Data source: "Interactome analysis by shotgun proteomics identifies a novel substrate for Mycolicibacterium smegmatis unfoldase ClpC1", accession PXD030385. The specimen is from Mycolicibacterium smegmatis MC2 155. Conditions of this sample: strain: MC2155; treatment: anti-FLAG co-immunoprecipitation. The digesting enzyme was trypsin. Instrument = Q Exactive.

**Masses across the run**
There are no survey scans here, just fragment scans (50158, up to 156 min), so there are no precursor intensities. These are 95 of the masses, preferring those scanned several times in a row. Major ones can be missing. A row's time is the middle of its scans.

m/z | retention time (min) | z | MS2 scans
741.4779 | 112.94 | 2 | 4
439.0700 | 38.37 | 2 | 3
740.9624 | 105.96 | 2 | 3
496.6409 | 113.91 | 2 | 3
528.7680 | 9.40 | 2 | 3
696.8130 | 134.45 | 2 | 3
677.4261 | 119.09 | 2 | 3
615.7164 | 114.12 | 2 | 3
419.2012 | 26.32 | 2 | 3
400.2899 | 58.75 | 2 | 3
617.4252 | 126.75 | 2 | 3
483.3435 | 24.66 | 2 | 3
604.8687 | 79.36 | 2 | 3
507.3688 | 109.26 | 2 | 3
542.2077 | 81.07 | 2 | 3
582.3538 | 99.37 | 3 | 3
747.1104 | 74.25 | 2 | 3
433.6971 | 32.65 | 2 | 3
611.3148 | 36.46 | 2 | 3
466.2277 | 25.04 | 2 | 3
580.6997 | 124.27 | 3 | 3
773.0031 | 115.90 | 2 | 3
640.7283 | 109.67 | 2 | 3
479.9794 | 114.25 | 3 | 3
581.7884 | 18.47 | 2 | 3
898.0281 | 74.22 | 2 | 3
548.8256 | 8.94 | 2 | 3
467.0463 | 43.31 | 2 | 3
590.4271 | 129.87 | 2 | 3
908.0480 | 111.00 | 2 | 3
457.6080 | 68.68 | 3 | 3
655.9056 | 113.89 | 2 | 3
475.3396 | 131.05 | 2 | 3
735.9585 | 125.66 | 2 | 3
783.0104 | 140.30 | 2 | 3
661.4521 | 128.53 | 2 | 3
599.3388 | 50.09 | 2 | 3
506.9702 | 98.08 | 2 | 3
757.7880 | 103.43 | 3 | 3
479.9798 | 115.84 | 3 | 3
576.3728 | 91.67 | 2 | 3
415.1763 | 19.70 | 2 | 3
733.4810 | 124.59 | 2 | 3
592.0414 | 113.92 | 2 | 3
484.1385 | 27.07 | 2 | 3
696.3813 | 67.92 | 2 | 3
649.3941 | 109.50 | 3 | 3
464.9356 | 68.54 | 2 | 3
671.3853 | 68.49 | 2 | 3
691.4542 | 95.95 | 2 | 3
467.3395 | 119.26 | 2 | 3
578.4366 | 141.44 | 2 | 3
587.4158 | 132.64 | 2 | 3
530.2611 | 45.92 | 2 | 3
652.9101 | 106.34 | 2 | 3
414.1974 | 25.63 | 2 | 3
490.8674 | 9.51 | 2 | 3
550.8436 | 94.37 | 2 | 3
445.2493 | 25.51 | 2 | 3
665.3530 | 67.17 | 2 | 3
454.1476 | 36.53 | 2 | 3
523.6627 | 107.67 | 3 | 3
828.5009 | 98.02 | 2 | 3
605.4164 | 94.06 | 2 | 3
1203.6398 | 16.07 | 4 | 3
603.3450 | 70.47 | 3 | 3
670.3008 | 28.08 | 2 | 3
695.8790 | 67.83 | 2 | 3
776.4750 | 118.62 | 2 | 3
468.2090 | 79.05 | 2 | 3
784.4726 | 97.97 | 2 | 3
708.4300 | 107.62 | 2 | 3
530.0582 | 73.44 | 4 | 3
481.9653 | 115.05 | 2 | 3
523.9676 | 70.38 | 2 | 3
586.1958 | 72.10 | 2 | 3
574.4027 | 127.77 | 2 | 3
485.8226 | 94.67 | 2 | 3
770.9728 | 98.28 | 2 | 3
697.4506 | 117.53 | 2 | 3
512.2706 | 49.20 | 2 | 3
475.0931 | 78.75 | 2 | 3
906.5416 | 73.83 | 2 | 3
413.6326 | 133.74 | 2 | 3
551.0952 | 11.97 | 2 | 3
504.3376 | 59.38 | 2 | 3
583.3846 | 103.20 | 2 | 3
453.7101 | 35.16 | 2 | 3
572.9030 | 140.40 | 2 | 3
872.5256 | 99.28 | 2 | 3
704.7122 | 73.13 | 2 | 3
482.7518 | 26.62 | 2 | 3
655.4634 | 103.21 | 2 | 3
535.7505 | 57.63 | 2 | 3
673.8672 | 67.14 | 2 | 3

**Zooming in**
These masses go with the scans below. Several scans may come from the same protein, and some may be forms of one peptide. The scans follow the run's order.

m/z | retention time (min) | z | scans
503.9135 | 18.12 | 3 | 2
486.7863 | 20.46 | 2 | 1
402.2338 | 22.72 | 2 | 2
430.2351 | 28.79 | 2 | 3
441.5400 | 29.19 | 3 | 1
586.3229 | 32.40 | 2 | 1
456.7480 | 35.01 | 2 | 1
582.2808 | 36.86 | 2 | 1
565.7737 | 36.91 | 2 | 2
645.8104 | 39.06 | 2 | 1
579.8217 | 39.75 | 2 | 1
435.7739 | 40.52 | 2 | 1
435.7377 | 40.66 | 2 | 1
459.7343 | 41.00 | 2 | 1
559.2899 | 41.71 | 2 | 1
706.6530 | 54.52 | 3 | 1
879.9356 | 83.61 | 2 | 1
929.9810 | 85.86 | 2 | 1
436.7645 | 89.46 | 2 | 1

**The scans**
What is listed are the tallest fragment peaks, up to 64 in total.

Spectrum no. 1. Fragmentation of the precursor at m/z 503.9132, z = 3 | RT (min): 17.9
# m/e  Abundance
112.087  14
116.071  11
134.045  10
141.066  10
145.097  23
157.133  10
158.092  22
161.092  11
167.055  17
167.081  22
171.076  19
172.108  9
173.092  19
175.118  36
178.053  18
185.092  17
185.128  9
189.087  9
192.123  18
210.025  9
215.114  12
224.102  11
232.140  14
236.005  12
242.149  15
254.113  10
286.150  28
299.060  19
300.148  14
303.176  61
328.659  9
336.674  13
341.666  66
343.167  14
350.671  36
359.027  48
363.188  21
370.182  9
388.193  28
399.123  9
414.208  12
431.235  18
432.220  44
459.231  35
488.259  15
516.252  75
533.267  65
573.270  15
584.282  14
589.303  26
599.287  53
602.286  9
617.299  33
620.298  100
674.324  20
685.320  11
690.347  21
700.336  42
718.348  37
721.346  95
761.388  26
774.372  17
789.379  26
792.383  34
ID: RSGSAGTTATSTEAGR (confidence 0.99)
From: Small ribosomal subunit protein uS3 (rpsC, A0QSD7)
Fragment ions:
112.087 → imm R-NH3
145.097 → internal TA-CO
158.092 → y1-NH3
161.092 → internal TS-CO
171.076 → internal TS-H2O
173.092 → internal TA
175.118 → y1
189.087 → internal TS
215.114 → y2-NH3
232.140 → y2
286.150 → y3-NH3
300.148 → b7-H2O++
303.176 → y3
350.671 → b8-H2O++
370.182 → b4-H2O
388.193 → b4
414.208 → y4-H2O
431.235 → a5
432.220 → y4
459.231 → b5
488.259 → a6
516.252 → b6
533.267 → y5
589.303 → a7
599.287 → b7-H2O
602.286 → y6-H2O
617.299 → b7
620.298 → y6
690.347 → a8
700.336 → b8-H2O
718.348 → b8
721.346 → y7
761.388 → a9
774.372 → y8-H2O
789.379 → b9
792.383 → y8

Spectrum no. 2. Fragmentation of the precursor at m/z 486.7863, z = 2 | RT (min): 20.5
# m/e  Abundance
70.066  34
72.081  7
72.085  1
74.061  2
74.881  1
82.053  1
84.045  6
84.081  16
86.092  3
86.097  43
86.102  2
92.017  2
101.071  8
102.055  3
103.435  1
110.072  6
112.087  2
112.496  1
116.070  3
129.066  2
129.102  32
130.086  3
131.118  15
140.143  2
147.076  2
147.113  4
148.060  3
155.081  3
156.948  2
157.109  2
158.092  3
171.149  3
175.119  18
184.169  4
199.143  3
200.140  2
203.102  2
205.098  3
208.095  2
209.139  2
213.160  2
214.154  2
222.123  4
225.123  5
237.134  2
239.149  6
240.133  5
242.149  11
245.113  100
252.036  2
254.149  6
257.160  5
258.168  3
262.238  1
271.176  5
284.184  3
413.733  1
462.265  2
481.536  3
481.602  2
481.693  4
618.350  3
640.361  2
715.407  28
ID: KQPGVVSTR picked at isotope +1 (confidence 0.98)
From: Peptide methionine sulfoxide reductase MsrA (msrA, A0R6A2)
Fragment ions:
70.066 → imm P
72.081 → imm V
74.061 → imm T
84.045 → imm Q-NH3
84.081 → imm K-NH3
101.071 → imm Q
112.087 → imm R-NH3
157.109 → y1-H2O
158.092 → y1-NH3
175.119 → y1
239.149 → b2-H2O
240.133 → b2-NH3
254.149 → internal PGV
257.160 → b2
462.265 → y4
618.350 → y6
715.407 → y7

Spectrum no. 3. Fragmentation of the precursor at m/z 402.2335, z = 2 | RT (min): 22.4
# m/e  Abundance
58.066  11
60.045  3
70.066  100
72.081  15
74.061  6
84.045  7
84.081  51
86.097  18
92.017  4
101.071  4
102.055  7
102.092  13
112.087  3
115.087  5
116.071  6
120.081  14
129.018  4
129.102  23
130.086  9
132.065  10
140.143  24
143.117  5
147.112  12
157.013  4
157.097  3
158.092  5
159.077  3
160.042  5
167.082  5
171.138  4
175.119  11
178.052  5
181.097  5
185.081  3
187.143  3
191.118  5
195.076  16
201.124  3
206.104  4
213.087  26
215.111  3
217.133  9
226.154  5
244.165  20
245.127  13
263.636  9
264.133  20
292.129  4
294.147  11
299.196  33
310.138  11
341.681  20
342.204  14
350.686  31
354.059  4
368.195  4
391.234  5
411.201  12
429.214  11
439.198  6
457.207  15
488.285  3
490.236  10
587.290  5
ID: EVIAFPK (confidence 0.30)
From: Aspartate--tRNA(Asp/Asn) ligase (aspS, A0QWN3), if the peptide is right
Fragment ions:
70.066 → imm P
72.081 → imm V
84.045 → imm E-H2O
84.081 → imm K-NH3
86.097 → imm L/I
102.055 → a1
120.081 → imm F
129.102 → y1-H2O
130.086 → y1-NH3
147.112 → y1
201.124 → a2
226.154 → y2-H2O
244.165 → y2
342.204 → b3
391.234 → y3

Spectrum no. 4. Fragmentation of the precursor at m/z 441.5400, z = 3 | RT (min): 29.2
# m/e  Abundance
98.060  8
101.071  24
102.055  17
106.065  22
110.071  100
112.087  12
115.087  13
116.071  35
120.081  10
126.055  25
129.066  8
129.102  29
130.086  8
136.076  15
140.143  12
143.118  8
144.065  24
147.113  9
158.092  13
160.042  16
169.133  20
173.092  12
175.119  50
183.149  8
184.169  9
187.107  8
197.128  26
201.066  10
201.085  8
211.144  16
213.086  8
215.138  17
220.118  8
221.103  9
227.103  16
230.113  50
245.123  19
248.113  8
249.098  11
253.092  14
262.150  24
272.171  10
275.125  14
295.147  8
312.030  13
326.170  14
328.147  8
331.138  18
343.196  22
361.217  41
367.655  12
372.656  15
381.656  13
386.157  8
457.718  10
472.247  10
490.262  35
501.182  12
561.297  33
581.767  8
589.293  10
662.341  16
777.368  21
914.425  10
ID: [+42.0106]-TQHHDTAEVSR (confidence 0.99)
From: Adenine phosphoribosyltransferase (apt, A0QWJ5)
Fragment ions:
101.071 → imm Q
102.055 → imm E
110.071 → imm H
112.087 → imm R-NH3
116.071 → a1
144.065 → b1
158.092 → y1-NH3
173.092 → internal TA
175.119 → y1
187.107 → internal VS
201.085 → internal AE
245.123 → y2-NH3
253.092 → internal HD
262.150 → y2
275.125 → internal HH
331.138 → b5++
361.217 → y3
372.656 → b6-H2O++
381.656 → b6++
457.718 → y8++
472.247 → y4-H2O
490.262 → y4
561.297 → y5
581.767 → y10-NH3++
662.341 → y6
777.368 → y7
914.425 → y8

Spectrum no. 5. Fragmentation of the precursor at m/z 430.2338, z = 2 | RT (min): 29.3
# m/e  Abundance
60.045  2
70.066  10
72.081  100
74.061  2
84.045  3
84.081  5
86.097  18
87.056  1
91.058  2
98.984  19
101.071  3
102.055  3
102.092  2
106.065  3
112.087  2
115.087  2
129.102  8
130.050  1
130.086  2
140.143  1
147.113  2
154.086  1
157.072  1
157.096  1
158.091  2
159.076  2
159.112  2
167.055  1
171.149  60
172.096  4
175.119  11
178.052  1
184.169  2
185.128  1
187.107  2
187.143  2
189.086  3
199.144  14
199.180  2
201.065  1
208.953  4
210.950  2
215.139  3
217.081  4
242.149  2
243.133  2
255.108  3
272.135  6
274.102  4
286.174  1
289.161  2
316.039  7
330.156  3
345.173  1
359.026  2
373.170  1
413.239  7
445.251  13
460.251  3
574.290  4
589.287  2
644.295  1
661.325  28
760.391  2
ID: VVSEGVNR (confidence 0.99)
From: FeS assembly ATPase SufC (sufC, A0QX01)
Fragment ions:
60.045 → imm S
72.081 → imm V
84.045 → imm E-H2O
87.056 → imm N
102.055 → imm E
112.087 → imm R-NH3
129.102 → internal GV-CO
157.096 → internal GV
158.091 → y1-NH3
159.112 → internal VS-CO
171.149 → a2
175.119 → y1
187.107 → internal VS
189.086 → internal SE-CO
199.144 → b2
217.081 → internal SE
272.135 → y2-NH3
274.102 → internal SEG
286.174 → b3
289.161 → y2
373.170 → internal VSEG
445.251 → y4
574.290 → y5
644.295 → y6-NH3
661.325 → y6
760.391 → y7

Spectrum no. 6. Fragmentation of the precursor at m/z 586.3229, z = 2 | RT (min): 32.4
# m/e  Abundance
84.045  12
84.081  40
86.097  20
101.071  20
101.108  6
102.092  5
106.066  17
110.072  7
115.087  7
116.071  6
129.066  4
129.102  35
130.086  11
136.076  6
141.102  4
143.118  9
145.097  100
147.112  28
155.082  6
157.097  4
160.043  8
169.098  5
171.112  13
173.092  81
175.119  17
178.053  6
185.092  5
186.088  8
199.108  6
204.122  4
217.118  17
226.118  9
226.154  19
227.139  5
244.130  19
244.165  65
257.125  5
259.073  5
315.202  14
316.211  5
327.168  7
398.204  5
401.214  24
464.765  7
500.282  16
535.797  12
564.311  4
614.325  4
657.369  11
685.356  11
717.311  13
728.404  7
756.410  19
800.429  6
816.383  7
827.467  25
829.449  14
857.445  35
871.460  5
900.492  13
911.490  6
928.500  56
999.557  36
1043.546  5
ID: TAATAVRGEAPK (confidence 0.99)
From: FeS assembly ATPase SufC (sufC, A0QX01)
Fragment ions:
84.045 → imm E-H2O
84.081 → imm K-NH3
101.108 → imm K
129.102 → y1-H2O
130.086 → y1-NH3
141.102 → internal AP-CO
143.118 → internal AV-CO
145.097 → a2
147.112 → y1
155.082 → b2-H2O
169.098 → internal AP
171.112 → internal AV
173.092 → b2
226.118 → b3-H2O
226.154 → y2-H2O
227.139 → y2-NH3
244.130 → b3
244.165 → y2
315.202 → y3
327.168 → b4-H2O
398.204 → b5-H2O
464.765 → y9++
500.282 → y10++
535.797 → y11++
657.369 → y6
728.404 → b8
827.467 → y8
829.449 → a9
857.445 → b9
911.490 → y9-NH3
999.557 → y10

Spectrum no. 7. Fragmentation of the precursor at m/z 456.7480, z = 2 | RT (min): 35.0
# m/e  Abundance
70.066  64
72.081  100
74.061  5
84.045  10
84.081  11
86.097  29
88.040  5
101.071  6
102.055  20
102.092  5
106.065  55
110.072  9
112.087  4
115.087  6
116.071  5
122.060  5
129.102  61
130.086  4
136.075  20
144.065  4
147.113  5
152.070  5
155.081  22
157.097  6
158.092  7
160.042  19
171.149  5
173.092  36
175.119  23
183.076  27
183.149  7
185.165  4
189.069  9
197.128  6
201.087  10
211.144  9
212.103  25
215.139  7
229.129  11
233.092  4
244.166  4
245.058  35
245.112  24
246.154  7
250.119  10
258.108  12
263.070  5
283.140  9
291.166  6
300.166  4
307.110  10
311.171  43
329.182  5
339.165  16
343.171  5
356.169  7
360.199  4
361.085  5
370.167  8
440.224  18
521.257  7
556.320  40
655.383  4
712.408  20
ID: EAGVVPNAR (confidence 0.99)
From: Iron-dependent repressor IdeR (ideR, I7G7B5)
Fragment ions:
70.066 → imm P
72.081 → imm V
84.045 → imm E-H2O
102.055 → a1
112.087 → imm R-NH3
129.102 → internal GV-CO
157.097 → internal GV
158.092 → y1-NH3
173.092 → a2
175.119 → y1
183.076 → b2-H2O
197.128 → internal VP
201.087 → b2
212.103 → internal PN
229.129 → y4++
246.154 → y2
258.108 → b3
283.140 → internal PNA
311.171 → internal VPN
339.165 → b4-H2O
343.171 → y3-NH3
360.199 → y3
440.224 → y4-NH3
556.320 → y5
655.383 → y6
712.408 → y7

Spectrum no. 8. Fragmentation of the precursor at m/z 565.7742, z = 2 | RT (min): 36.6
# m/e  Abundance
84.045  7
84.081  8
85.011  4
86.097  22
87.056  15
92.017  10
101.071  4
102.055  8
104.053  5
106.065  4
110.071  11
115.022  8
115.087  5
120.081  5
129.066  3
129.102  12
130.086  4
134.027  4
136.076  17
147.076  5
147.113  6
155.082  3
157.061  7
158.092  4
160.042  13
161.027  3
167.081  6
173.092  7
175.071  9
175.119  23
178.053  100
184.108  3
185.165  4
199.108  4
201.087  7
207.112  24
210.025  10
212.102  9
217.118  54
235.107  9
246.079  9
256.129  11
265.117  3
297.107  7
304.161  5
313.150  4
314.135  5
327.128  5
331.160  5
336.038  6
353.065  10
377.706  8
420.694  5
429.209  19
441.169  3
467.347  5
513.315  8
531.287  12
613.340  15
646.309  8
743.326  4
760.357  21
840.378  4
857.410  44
ID: SSVPNDNIER (confidence 0.99)
From: Probable transcriptional regulatory protein MSMEG_2940/MSMEI_2866 (MSMEG_2940, A0QWH1)
Fragment ions:
84.045 → imm E-H2O
86.097 → imm L/I
87.056 → imm N
102.055 → imm E
147.076 → a2
157.061 → b2-H2O
158.092 → y1-NH3
175.071 → b2
175.119 → y1
256.129 → b3-H2O
304.161 → y2
327.128 → internal PND
420.694 → y7-NH3++
429.209 → y7++
441.169 → internal PNDN
531.287 → y4
646.309 → y5
743.326 → y6-NH3
760.357 → y6
840.378 → y7-NH3
857.410 → y7

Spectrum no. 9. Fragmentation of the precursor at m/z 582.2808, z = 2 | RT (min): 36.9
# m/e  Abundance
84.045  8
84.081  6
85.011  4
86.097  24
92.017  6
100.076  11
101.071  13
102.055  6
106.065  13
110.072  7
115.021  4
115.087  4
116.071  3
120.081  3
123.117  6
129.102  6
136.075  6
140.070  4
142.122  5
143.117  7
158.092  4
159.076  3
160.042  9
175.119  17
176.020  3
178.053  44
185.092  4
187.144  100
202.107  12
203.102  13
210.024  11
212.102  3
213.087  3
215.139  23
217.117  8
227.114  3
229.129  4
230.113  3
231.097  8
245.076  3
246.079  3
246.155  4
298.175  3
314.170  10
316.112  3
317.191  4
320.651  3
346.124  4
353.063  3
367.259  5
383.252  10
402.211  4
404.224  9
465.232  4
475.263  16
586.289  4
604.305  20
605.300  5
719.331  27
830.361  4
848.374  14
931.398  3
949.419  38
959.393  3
ID: TLTEDEASAAR (confidence 0.99)
From: Phenylalanine--tRNA ligase beta subunit (pheT, I7G3K9)
Fragment ions:
84.045 → imm E-H2O
86.097 → imm L/I
102.055 → imm E
158.092 → y1-NH3
159.076 → internal AS
175.119 → y1
187.144 → a2
203.102 → internal TE-CO
212.102 → internal ASA-H2O
213.087 → internal TE-H2O
215.139 → b2
229.129 → y2-NH3
230.113 → internal ASA
231.097 → internal TE
245.076 → internal ED
246.155 → y2
298.175 → b3-H2O
316.112 → internal DEA
317.191 → y3
346.124 → internal TED
404.224 → y4
475.263 → y5
586.289 → y6-H2O
604.305 → y6
719.331 → y7
830.361 → y8-H2O
848.374 → y8
949.419 → y9

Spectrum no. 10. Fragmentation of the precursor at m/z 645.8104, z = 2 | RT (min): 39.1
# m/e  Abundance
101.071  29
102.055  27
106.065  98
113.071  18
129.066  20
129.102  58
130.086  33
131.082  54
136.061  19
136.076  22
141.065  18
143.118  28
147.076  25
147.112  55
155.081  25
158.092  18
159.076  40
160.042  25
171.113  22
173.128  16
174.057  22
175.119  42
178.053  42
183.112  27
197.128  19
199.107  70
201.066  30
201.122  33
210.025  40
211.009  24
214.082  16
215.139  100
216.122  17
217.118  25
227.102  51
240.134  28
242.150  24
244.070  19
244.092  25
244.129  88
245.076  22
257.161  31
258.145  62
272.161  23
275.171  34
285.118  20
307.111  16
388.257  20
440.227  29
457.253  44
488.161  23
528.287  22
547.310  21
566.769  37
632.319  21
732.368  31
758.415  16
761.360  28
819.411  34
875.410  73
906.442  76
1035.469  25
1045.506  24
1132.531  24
ID: SAPESSGFAPGQR (confidence 0.90)
From: Oxidoreductase, zinc-binding dehydrogenase family protein (MSMEG_0097, A0QNM5)
Fragment ions:
101.071 → imm Q
102.055 → imm E
131.082 → a2
141.065 → b2-H2O
158.092 → y1-NH3
159.076 → b2
175.119 → y1
440.227 → y4-NH3
457.253 → y4
528.287 → y5
566.769 → y11++
732.368 → y7
819.411 → y8
906.442 → y9
1035.469 → y10
1132.531 → y11

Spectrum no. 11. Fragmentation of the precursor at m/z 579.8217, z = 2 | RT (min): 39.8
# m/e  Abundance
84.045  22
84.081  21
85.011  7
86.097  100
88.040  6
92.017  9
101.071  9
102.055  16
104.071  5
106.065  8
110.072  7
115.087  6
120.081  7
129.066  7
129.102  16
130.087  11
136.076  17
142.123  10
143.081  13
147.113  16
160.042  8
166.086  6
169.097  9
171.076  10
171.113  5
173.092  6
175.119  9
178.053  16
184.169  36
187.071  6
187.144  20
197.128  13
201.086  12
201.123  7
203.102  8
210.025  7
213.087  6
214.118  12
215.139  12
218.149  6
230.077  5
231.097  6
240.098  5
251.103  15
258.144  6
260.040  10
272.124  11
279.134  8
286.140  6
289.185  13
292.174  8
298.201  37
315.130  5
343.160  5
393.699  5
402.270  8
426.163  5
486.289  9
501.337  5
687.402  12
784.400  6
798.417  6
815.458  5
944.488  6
ID: ITEQGEVIAAK (confidence 0.99)
From: Phosphoenolpyruvate carboxylase (ppc, A0QWX4)
Fragment ions:
84.045 → imm E-H2O
84.081 → imm K-NH3
86.097 → imm L/I
101.071 → imm Q
102.055 → imm E
129.102 → y1-H2O
130.087 → y1-NH3
147.113 → y1
187.144 → a2
197.128 → b2-H2O
201.123 → y2-NH3
215.139 → b2
218.149 → y2
286.140 → internal GEV
289.185 → y3
315.130 → internal EQG
402.270 → y4
501.337 → y5
687.402 → y7
815.458 → y8
944.488 → y9

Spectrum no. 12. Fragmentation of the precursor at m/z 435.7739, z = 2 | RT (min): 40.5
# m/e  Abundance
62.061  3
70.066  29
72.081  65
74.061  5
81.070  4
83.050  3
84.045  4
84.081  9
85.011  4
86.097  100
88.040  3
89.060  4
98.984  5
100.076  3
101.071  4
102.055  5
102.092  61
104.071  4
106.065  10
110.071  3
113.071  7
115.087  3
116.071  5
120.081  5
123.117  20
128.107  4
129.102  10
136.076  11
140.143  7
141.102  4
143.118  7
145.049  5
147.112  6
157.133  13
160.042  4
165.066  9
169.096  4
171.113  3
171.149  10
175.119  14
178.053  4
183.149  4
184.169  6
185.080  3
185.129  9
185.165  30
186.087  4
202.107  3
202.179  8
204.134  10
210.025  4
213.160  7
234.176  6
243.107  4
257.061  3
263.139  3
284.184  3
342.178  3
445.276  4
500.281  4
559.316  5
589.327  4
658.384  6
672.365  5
ID: VIVNAGIGK (confidence 0.95)
From: Short-chain dehydrogenase/reductase SDR (MSMEI_5391, I7G801)
Fragment ions:
72.081 → imm V
84.081 → imm K-NH3
86.097 → imm L/I
129.102 → y1-H2O
147.112 → y1
185.165 → a2
204.134 → y2
213.160 → b2
243.107 → internal NAG
342.178 → internal VNAG
445.276 → y5
559.316 → y6
658.384 → y7

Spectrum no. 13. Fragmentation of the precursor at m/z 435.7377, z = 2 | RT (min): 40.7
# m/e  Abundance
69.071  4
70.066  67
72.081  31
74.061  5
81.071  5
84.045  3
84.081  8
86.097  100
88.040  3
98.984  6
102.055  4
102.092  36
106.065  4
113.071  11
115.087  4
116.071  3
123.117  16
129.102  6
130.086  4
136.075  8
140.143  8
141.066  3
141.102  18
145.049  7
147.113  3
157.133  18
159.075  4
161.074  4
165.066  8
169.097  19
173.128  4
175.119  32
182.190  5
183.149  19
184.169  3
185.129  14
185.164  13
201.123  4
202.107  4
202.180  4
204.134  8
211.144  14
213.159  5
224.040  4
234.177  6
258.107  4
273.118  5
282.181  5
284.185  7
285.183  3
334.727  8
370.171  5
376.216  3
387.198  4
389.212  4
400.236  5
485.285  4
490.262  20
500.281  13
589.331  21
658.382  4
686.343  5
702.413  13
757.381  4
ID: IAADLPDR (confidence 0.95)
From: Phenylalanine--tRNA ligase beta subunit (pheT, I7G3K9)
Fragment ions:
70.066 → imm P
86.097 → imm L/I
88.040 → imm D
157.133 → a2
175.119 → y1
185.129 → b2
258.107 → internal AAD
273.118 → y2-NH3
370.171 → y3-NH3
387.198 → y3
500.281 → y4
686.343 → y6
757.381 → y7

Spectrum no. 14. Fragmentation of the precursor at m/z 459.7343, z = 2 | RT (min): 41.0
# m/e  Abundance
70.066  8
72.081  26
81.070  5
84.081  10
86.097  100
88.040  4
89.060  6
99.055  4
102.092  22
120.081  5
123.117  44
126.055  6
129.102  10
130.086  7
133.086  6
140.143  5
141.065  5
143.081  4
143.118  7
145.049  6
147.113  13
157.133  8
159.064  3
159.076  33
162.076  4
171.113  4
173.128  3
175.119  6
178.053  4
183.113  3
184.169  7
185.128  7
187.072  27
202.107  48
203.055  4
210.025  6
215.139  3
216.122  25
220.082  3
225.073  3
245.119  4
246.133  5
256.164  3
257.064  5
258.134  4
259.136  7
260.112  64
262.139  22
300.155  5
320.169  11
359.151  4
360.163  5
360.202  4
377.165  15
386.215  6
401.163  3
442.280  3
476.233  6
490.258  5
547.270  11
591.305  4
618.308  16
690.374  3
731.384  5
ID: DALAAVDDK picked at isotope +1 (confidence 0.99)
From: Signal recognition particle protein (ffh, A0QV32)
Fragment ions:
72.081 → imm V
84.081 → imm K-NH3
86.097 → imm L/I
88.040 → a1
129.102 → y1-H2O
130.086 → y1-NH3
143.081 → internal AA
143.118 → internal AV-CO
147.113 → y1
157.133 → internal AL-CO
159.076 → a2
171.113 → internal AV
185.128 → internal AL
187.072 → b2
256.164 → internal ALA
262.139 → y2
300.155 → b3
359.151 → y3-H2O
377.165 → y3
401.163 → internal AVDD
476.233 → y4
547.270 → y5
618.308 → y6
731.384 → y7

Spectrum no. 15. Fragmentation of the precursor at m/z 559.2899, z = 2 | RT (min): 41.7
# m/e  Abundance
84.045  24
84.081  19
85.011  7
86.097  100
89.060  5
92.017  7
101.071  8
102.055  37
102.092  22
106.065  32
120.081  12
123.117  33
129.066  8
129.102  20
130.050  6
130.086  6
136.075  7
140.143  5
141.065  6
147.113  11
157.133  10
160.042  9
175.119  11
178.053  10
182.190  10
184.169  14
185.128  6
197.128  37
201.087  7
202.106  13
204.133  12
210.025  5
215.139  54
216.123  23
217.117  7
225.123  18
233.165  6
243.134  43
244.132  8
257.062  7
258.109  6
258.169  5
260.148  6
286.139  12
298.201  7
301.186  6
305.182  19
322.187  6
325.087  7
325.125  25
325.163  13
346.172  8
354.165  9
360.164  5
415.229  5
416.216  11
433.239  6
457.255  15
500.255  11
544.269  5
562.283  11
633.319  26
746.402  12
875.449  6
ID: ELELAEQTGK (confidence 0.99)
From: Ribosome maturation factor RimP (rimP, A0QVM3)
Fragment ions:
84.045 → imm E-H2O
84.081 → imm K-NH3
86.097 → imm L/I
101.071 → imm Q
102.055 → a1
129.102 → y1-H2O
130.086 → y1-NH3
147.113 → y1
157.133 → internal LA-CO
185.128 → internal LA
201.087 → internal AE
204.133 → y2
215.139 → a2
225.123 → b2-H2O
243.134 → b2
258.109 → internal EQ
305.182 → y3
354.165 → b3-H2O
415.229 → y4-H2O
416.216 → y4-NH3
433.239 → y4
544.269 → y5-H2O
562.283 → y5
633.319 → y6
746.402 → y7
875.449 → y8

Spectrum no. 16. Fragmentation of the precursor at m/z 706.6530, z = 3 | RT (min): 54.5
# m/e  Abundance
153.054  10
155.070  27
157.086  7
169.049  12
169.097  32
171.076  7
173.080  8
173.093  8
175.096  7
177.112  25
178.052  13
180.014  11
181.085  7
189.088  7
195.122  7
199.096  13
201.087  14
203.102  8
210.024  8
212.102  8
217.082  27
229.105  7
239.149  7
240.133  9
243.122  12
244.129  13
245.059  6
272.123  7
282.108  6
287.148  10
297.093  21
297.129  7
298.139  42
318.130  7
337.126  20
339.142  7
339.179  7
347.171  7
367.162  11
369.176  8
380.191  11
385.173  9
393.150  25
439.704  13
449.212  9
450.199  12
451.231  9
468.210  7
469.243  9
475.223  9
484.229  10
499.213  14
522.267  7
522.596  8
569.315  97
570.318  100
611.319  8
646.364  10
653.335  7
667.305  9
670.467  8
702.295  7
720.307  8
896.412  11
ID: AATSDAPAAGTAAAAEAPAESTES (confidence 0.60)
From: Small ribosomal subunit protein uS3 (rpsC, A0QSD7), if the peptide is right
Fragment ions:
217.082 → y2-H2O
244.129 → b3
318.130 → y3-H2O
499.213 → b6-H2O
667.305 → b8-H2O
702.295 → y7-H2O
720.307 → y7
896.412 → b11-H2O

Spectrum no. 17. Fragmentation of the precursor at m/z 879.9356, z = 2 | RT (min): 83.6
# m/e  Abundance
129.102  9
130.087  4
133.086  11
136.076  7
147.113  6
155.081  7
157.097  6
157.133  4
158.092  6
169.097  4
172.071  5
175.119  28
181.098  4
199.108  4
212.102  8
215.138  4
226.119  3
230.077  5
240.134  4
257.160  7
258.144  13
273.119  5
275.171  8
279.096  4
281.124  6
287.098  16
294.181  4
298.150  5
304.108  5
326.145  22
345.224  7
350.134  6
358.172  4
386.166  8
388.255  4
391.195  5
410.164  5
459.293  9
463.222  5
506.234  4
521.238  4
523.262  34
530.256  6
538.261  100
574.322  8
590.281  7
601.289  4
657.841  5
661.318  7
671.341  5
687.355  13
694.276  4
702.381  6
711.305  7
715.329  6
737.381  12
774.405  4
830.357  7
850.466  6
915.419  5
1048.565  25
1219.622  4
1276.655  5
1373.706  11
ID: VGGGDPGGNPTLYDAIQK (confidence 0.99)
From: Probable transcriptional regulatory protein MSMEG_2940/MSMEI_2866 (MSMEG_2940, A0QWH1)
Fragment ions:
129.102 → a2
130.087 → y1-NH3
136.076 → imm Y
147.113 → y1
157.097 → b2
172.071 → internal GGG
212.102 → internal PGG
230.077 → internal GGD
257.160 → y2-H2O
258.144 → y2-NH3
275.171 → y2
287.098 → internal GGGD
326.145 → internal PGGN
350.134 → internal YDA
358.172 → a5
386.166 → b5
388.255 → y3
459.293 → y4
574.322 → y5
590.281 → internal PTLYD
661.318 → internal PTLYDA
687.355 → y13++
694.276 → b9-NH3
711.305 → b9
737.381 → y6
850.466 → y7
1048.565 → y9
1219.622 → y11
1276.655 → y12
1373.706 → y13

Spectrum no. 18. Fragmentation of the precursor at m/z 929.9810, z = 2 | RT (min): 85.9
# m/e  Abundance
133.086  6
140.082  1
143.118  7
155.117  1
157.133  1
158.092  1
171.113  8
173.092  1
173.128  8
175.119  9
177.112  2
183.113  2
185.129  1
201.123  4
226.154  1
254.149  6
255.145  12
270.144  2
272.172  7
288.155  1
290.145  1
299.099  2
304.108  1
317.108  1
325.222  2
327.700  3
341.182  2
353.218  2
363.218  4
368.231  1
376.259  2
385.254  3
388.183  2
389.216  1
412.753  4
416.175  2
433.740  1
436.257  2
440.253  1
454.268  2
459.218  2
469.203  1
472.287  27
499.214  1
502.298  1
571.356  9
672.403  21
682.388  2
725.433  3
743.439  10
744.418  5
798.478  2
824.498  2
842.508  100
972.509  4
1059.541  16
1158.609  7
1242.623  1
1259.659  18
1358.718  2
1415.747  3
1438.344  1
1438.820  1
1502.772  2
ID: IAN[+0.9840]GSGVTVSEVNQLVDR (confidence 0.95)
From: Signal recognition particle protein (ffh, A0QV32)
Fragment ions:
157.133 → a2
158.092 → y1-NH3
175.119 → y1
185.129 → b2
290.145 → y2
389.216 → y3
502.298 → y4
972.509 → y8
1059.541 → y9
1158.609 → y10
1242.623 → y11-NH3
1259.659 → y11
1358.718 → y12
1415.747 → y13
1502.772 → y14

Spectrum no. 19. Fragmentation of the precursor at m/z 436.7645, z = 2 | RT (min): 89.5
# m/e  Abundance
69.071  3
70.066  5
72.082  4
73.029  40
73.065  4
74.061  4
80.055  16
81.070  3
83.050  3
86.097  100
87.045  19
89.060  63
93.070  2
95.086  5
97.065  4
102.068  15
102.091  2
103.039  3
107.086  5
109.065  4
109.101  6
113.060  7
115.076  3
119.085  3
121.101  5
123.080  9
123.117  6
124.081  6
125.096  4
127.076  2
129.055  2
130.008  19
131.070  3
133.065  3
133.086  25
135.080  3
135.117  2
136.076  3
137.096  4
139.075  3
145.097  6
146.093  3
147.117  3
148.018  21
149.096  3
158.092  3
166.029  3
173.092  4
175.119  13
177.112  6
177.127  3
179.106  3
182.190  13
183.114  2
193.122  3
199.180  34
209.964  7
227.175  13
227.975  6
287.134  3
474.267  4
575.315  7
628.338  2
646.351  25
ID: LLATGLER (confidence 0.95)
From: Small ribosomal subunit protein uS3 (rpsC, A0QSD7)
Fragment ions:
74.061 → imm T
86.097 → imm L/I
158.092 → y1-NH3
175.119 → y1
199.180 → a2
227.175 → b2
287.134 → y2-NH3
474.267 → y4
575.315 → y5
628.338 → y6-H2O
646.351 → y6

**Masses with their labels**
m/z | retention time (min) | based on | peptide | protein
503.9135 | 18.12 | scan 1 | RSGSAGTTATSTEAGR | rpsC
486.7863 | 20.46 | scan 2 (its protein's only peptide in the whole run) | KQPGVVSTR picked at isotope +1 | msrA (rests on one peptide)
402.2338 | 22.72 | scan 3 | EVIAFPK (only a guess) | aspS, if the peptide is right
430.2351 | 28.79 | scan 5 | VVSEGVNR | sufC
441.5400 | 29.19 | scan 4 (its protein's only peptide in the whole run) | [+42.0106]-TQHHDTAEVSR | apt (rests on one peptide)
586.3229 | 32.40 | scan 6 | TAATAVRGEAPK | sufC
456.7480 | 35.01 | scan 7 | EAGVVPNAR | ideR
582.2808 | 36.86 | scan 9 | TLTEDEASAAR | pheT
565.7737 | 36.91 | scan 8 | SSVPNDNIER | MSMEG_2940
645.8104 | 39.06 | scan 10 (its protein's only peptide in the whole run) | SAPESSGFAPGQR | Oxidoreductase, zinc-binding dehydrogenase family protein (A0QNM5) (rests on one peptide)
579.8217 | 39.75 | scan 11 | ITEQGEVIAAK | ppc
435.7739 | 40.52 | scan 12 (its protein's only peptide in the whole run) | VIVNAGIGK | Short-chain dehydrogenase/reductase SDR (I7G801) (rests on one peptide)
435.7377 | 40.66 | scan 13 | IAADLPDR | pheT
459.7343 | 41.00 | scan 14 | DALAAVDDK picked at isotope +1 | ffh
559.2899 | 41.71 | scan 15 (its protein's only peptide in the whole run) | ELELAEQTGK | rimP (rests on one peptide)
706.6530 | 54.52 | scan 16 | AATSDAPAAGTAAAAEAPAESTES (uncertain) | rpsC, if the peptide is right
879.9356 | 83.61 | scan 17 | VGGGDPGGNPTLYDAIQK | MSMEG_2940
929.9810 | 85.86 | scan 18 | IAN[+0.9840]GSGVTVSEVNQLVDR | ffh
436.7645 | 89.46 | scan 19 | LLATGLER | rpsC

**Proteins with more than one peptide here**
- Scans 1 and 19: 2 peptides of Small ribosomal subunit protein uS3 (rpsC, A0QSD7). These scans cover residues 41-48 and 236-251 of its 275 residues. Scan 16 may belong here too.
- Scans 5 and 6: 2 peptides of FeS assembly ATPase SufC (sufC, A0QX01). These scans cover residues 109-120 and 187-194 of its 257 residues.
- Scans 8 and 17: 2 peptides of Probable transcriptional regulatory protein MSMEG_2940/MSMEI_2866 (MSMEG_2940, A0QWH1). These scans cover residues 38-55 and 59-68 of its 251 residues.
- Scans 9 and 13: 2 peptides of Phenylalanine--tRNA ligase beta subunit (pheT, I7G3K9). These scans cover residues 421-428 and 805-815 of its 832 residues.
- Scans 14 and 18: 2 peptides of Signal recognition particle protein (ffh, A0QV32). These scans cover residues 373-381 and 412-429 of its 522 residues.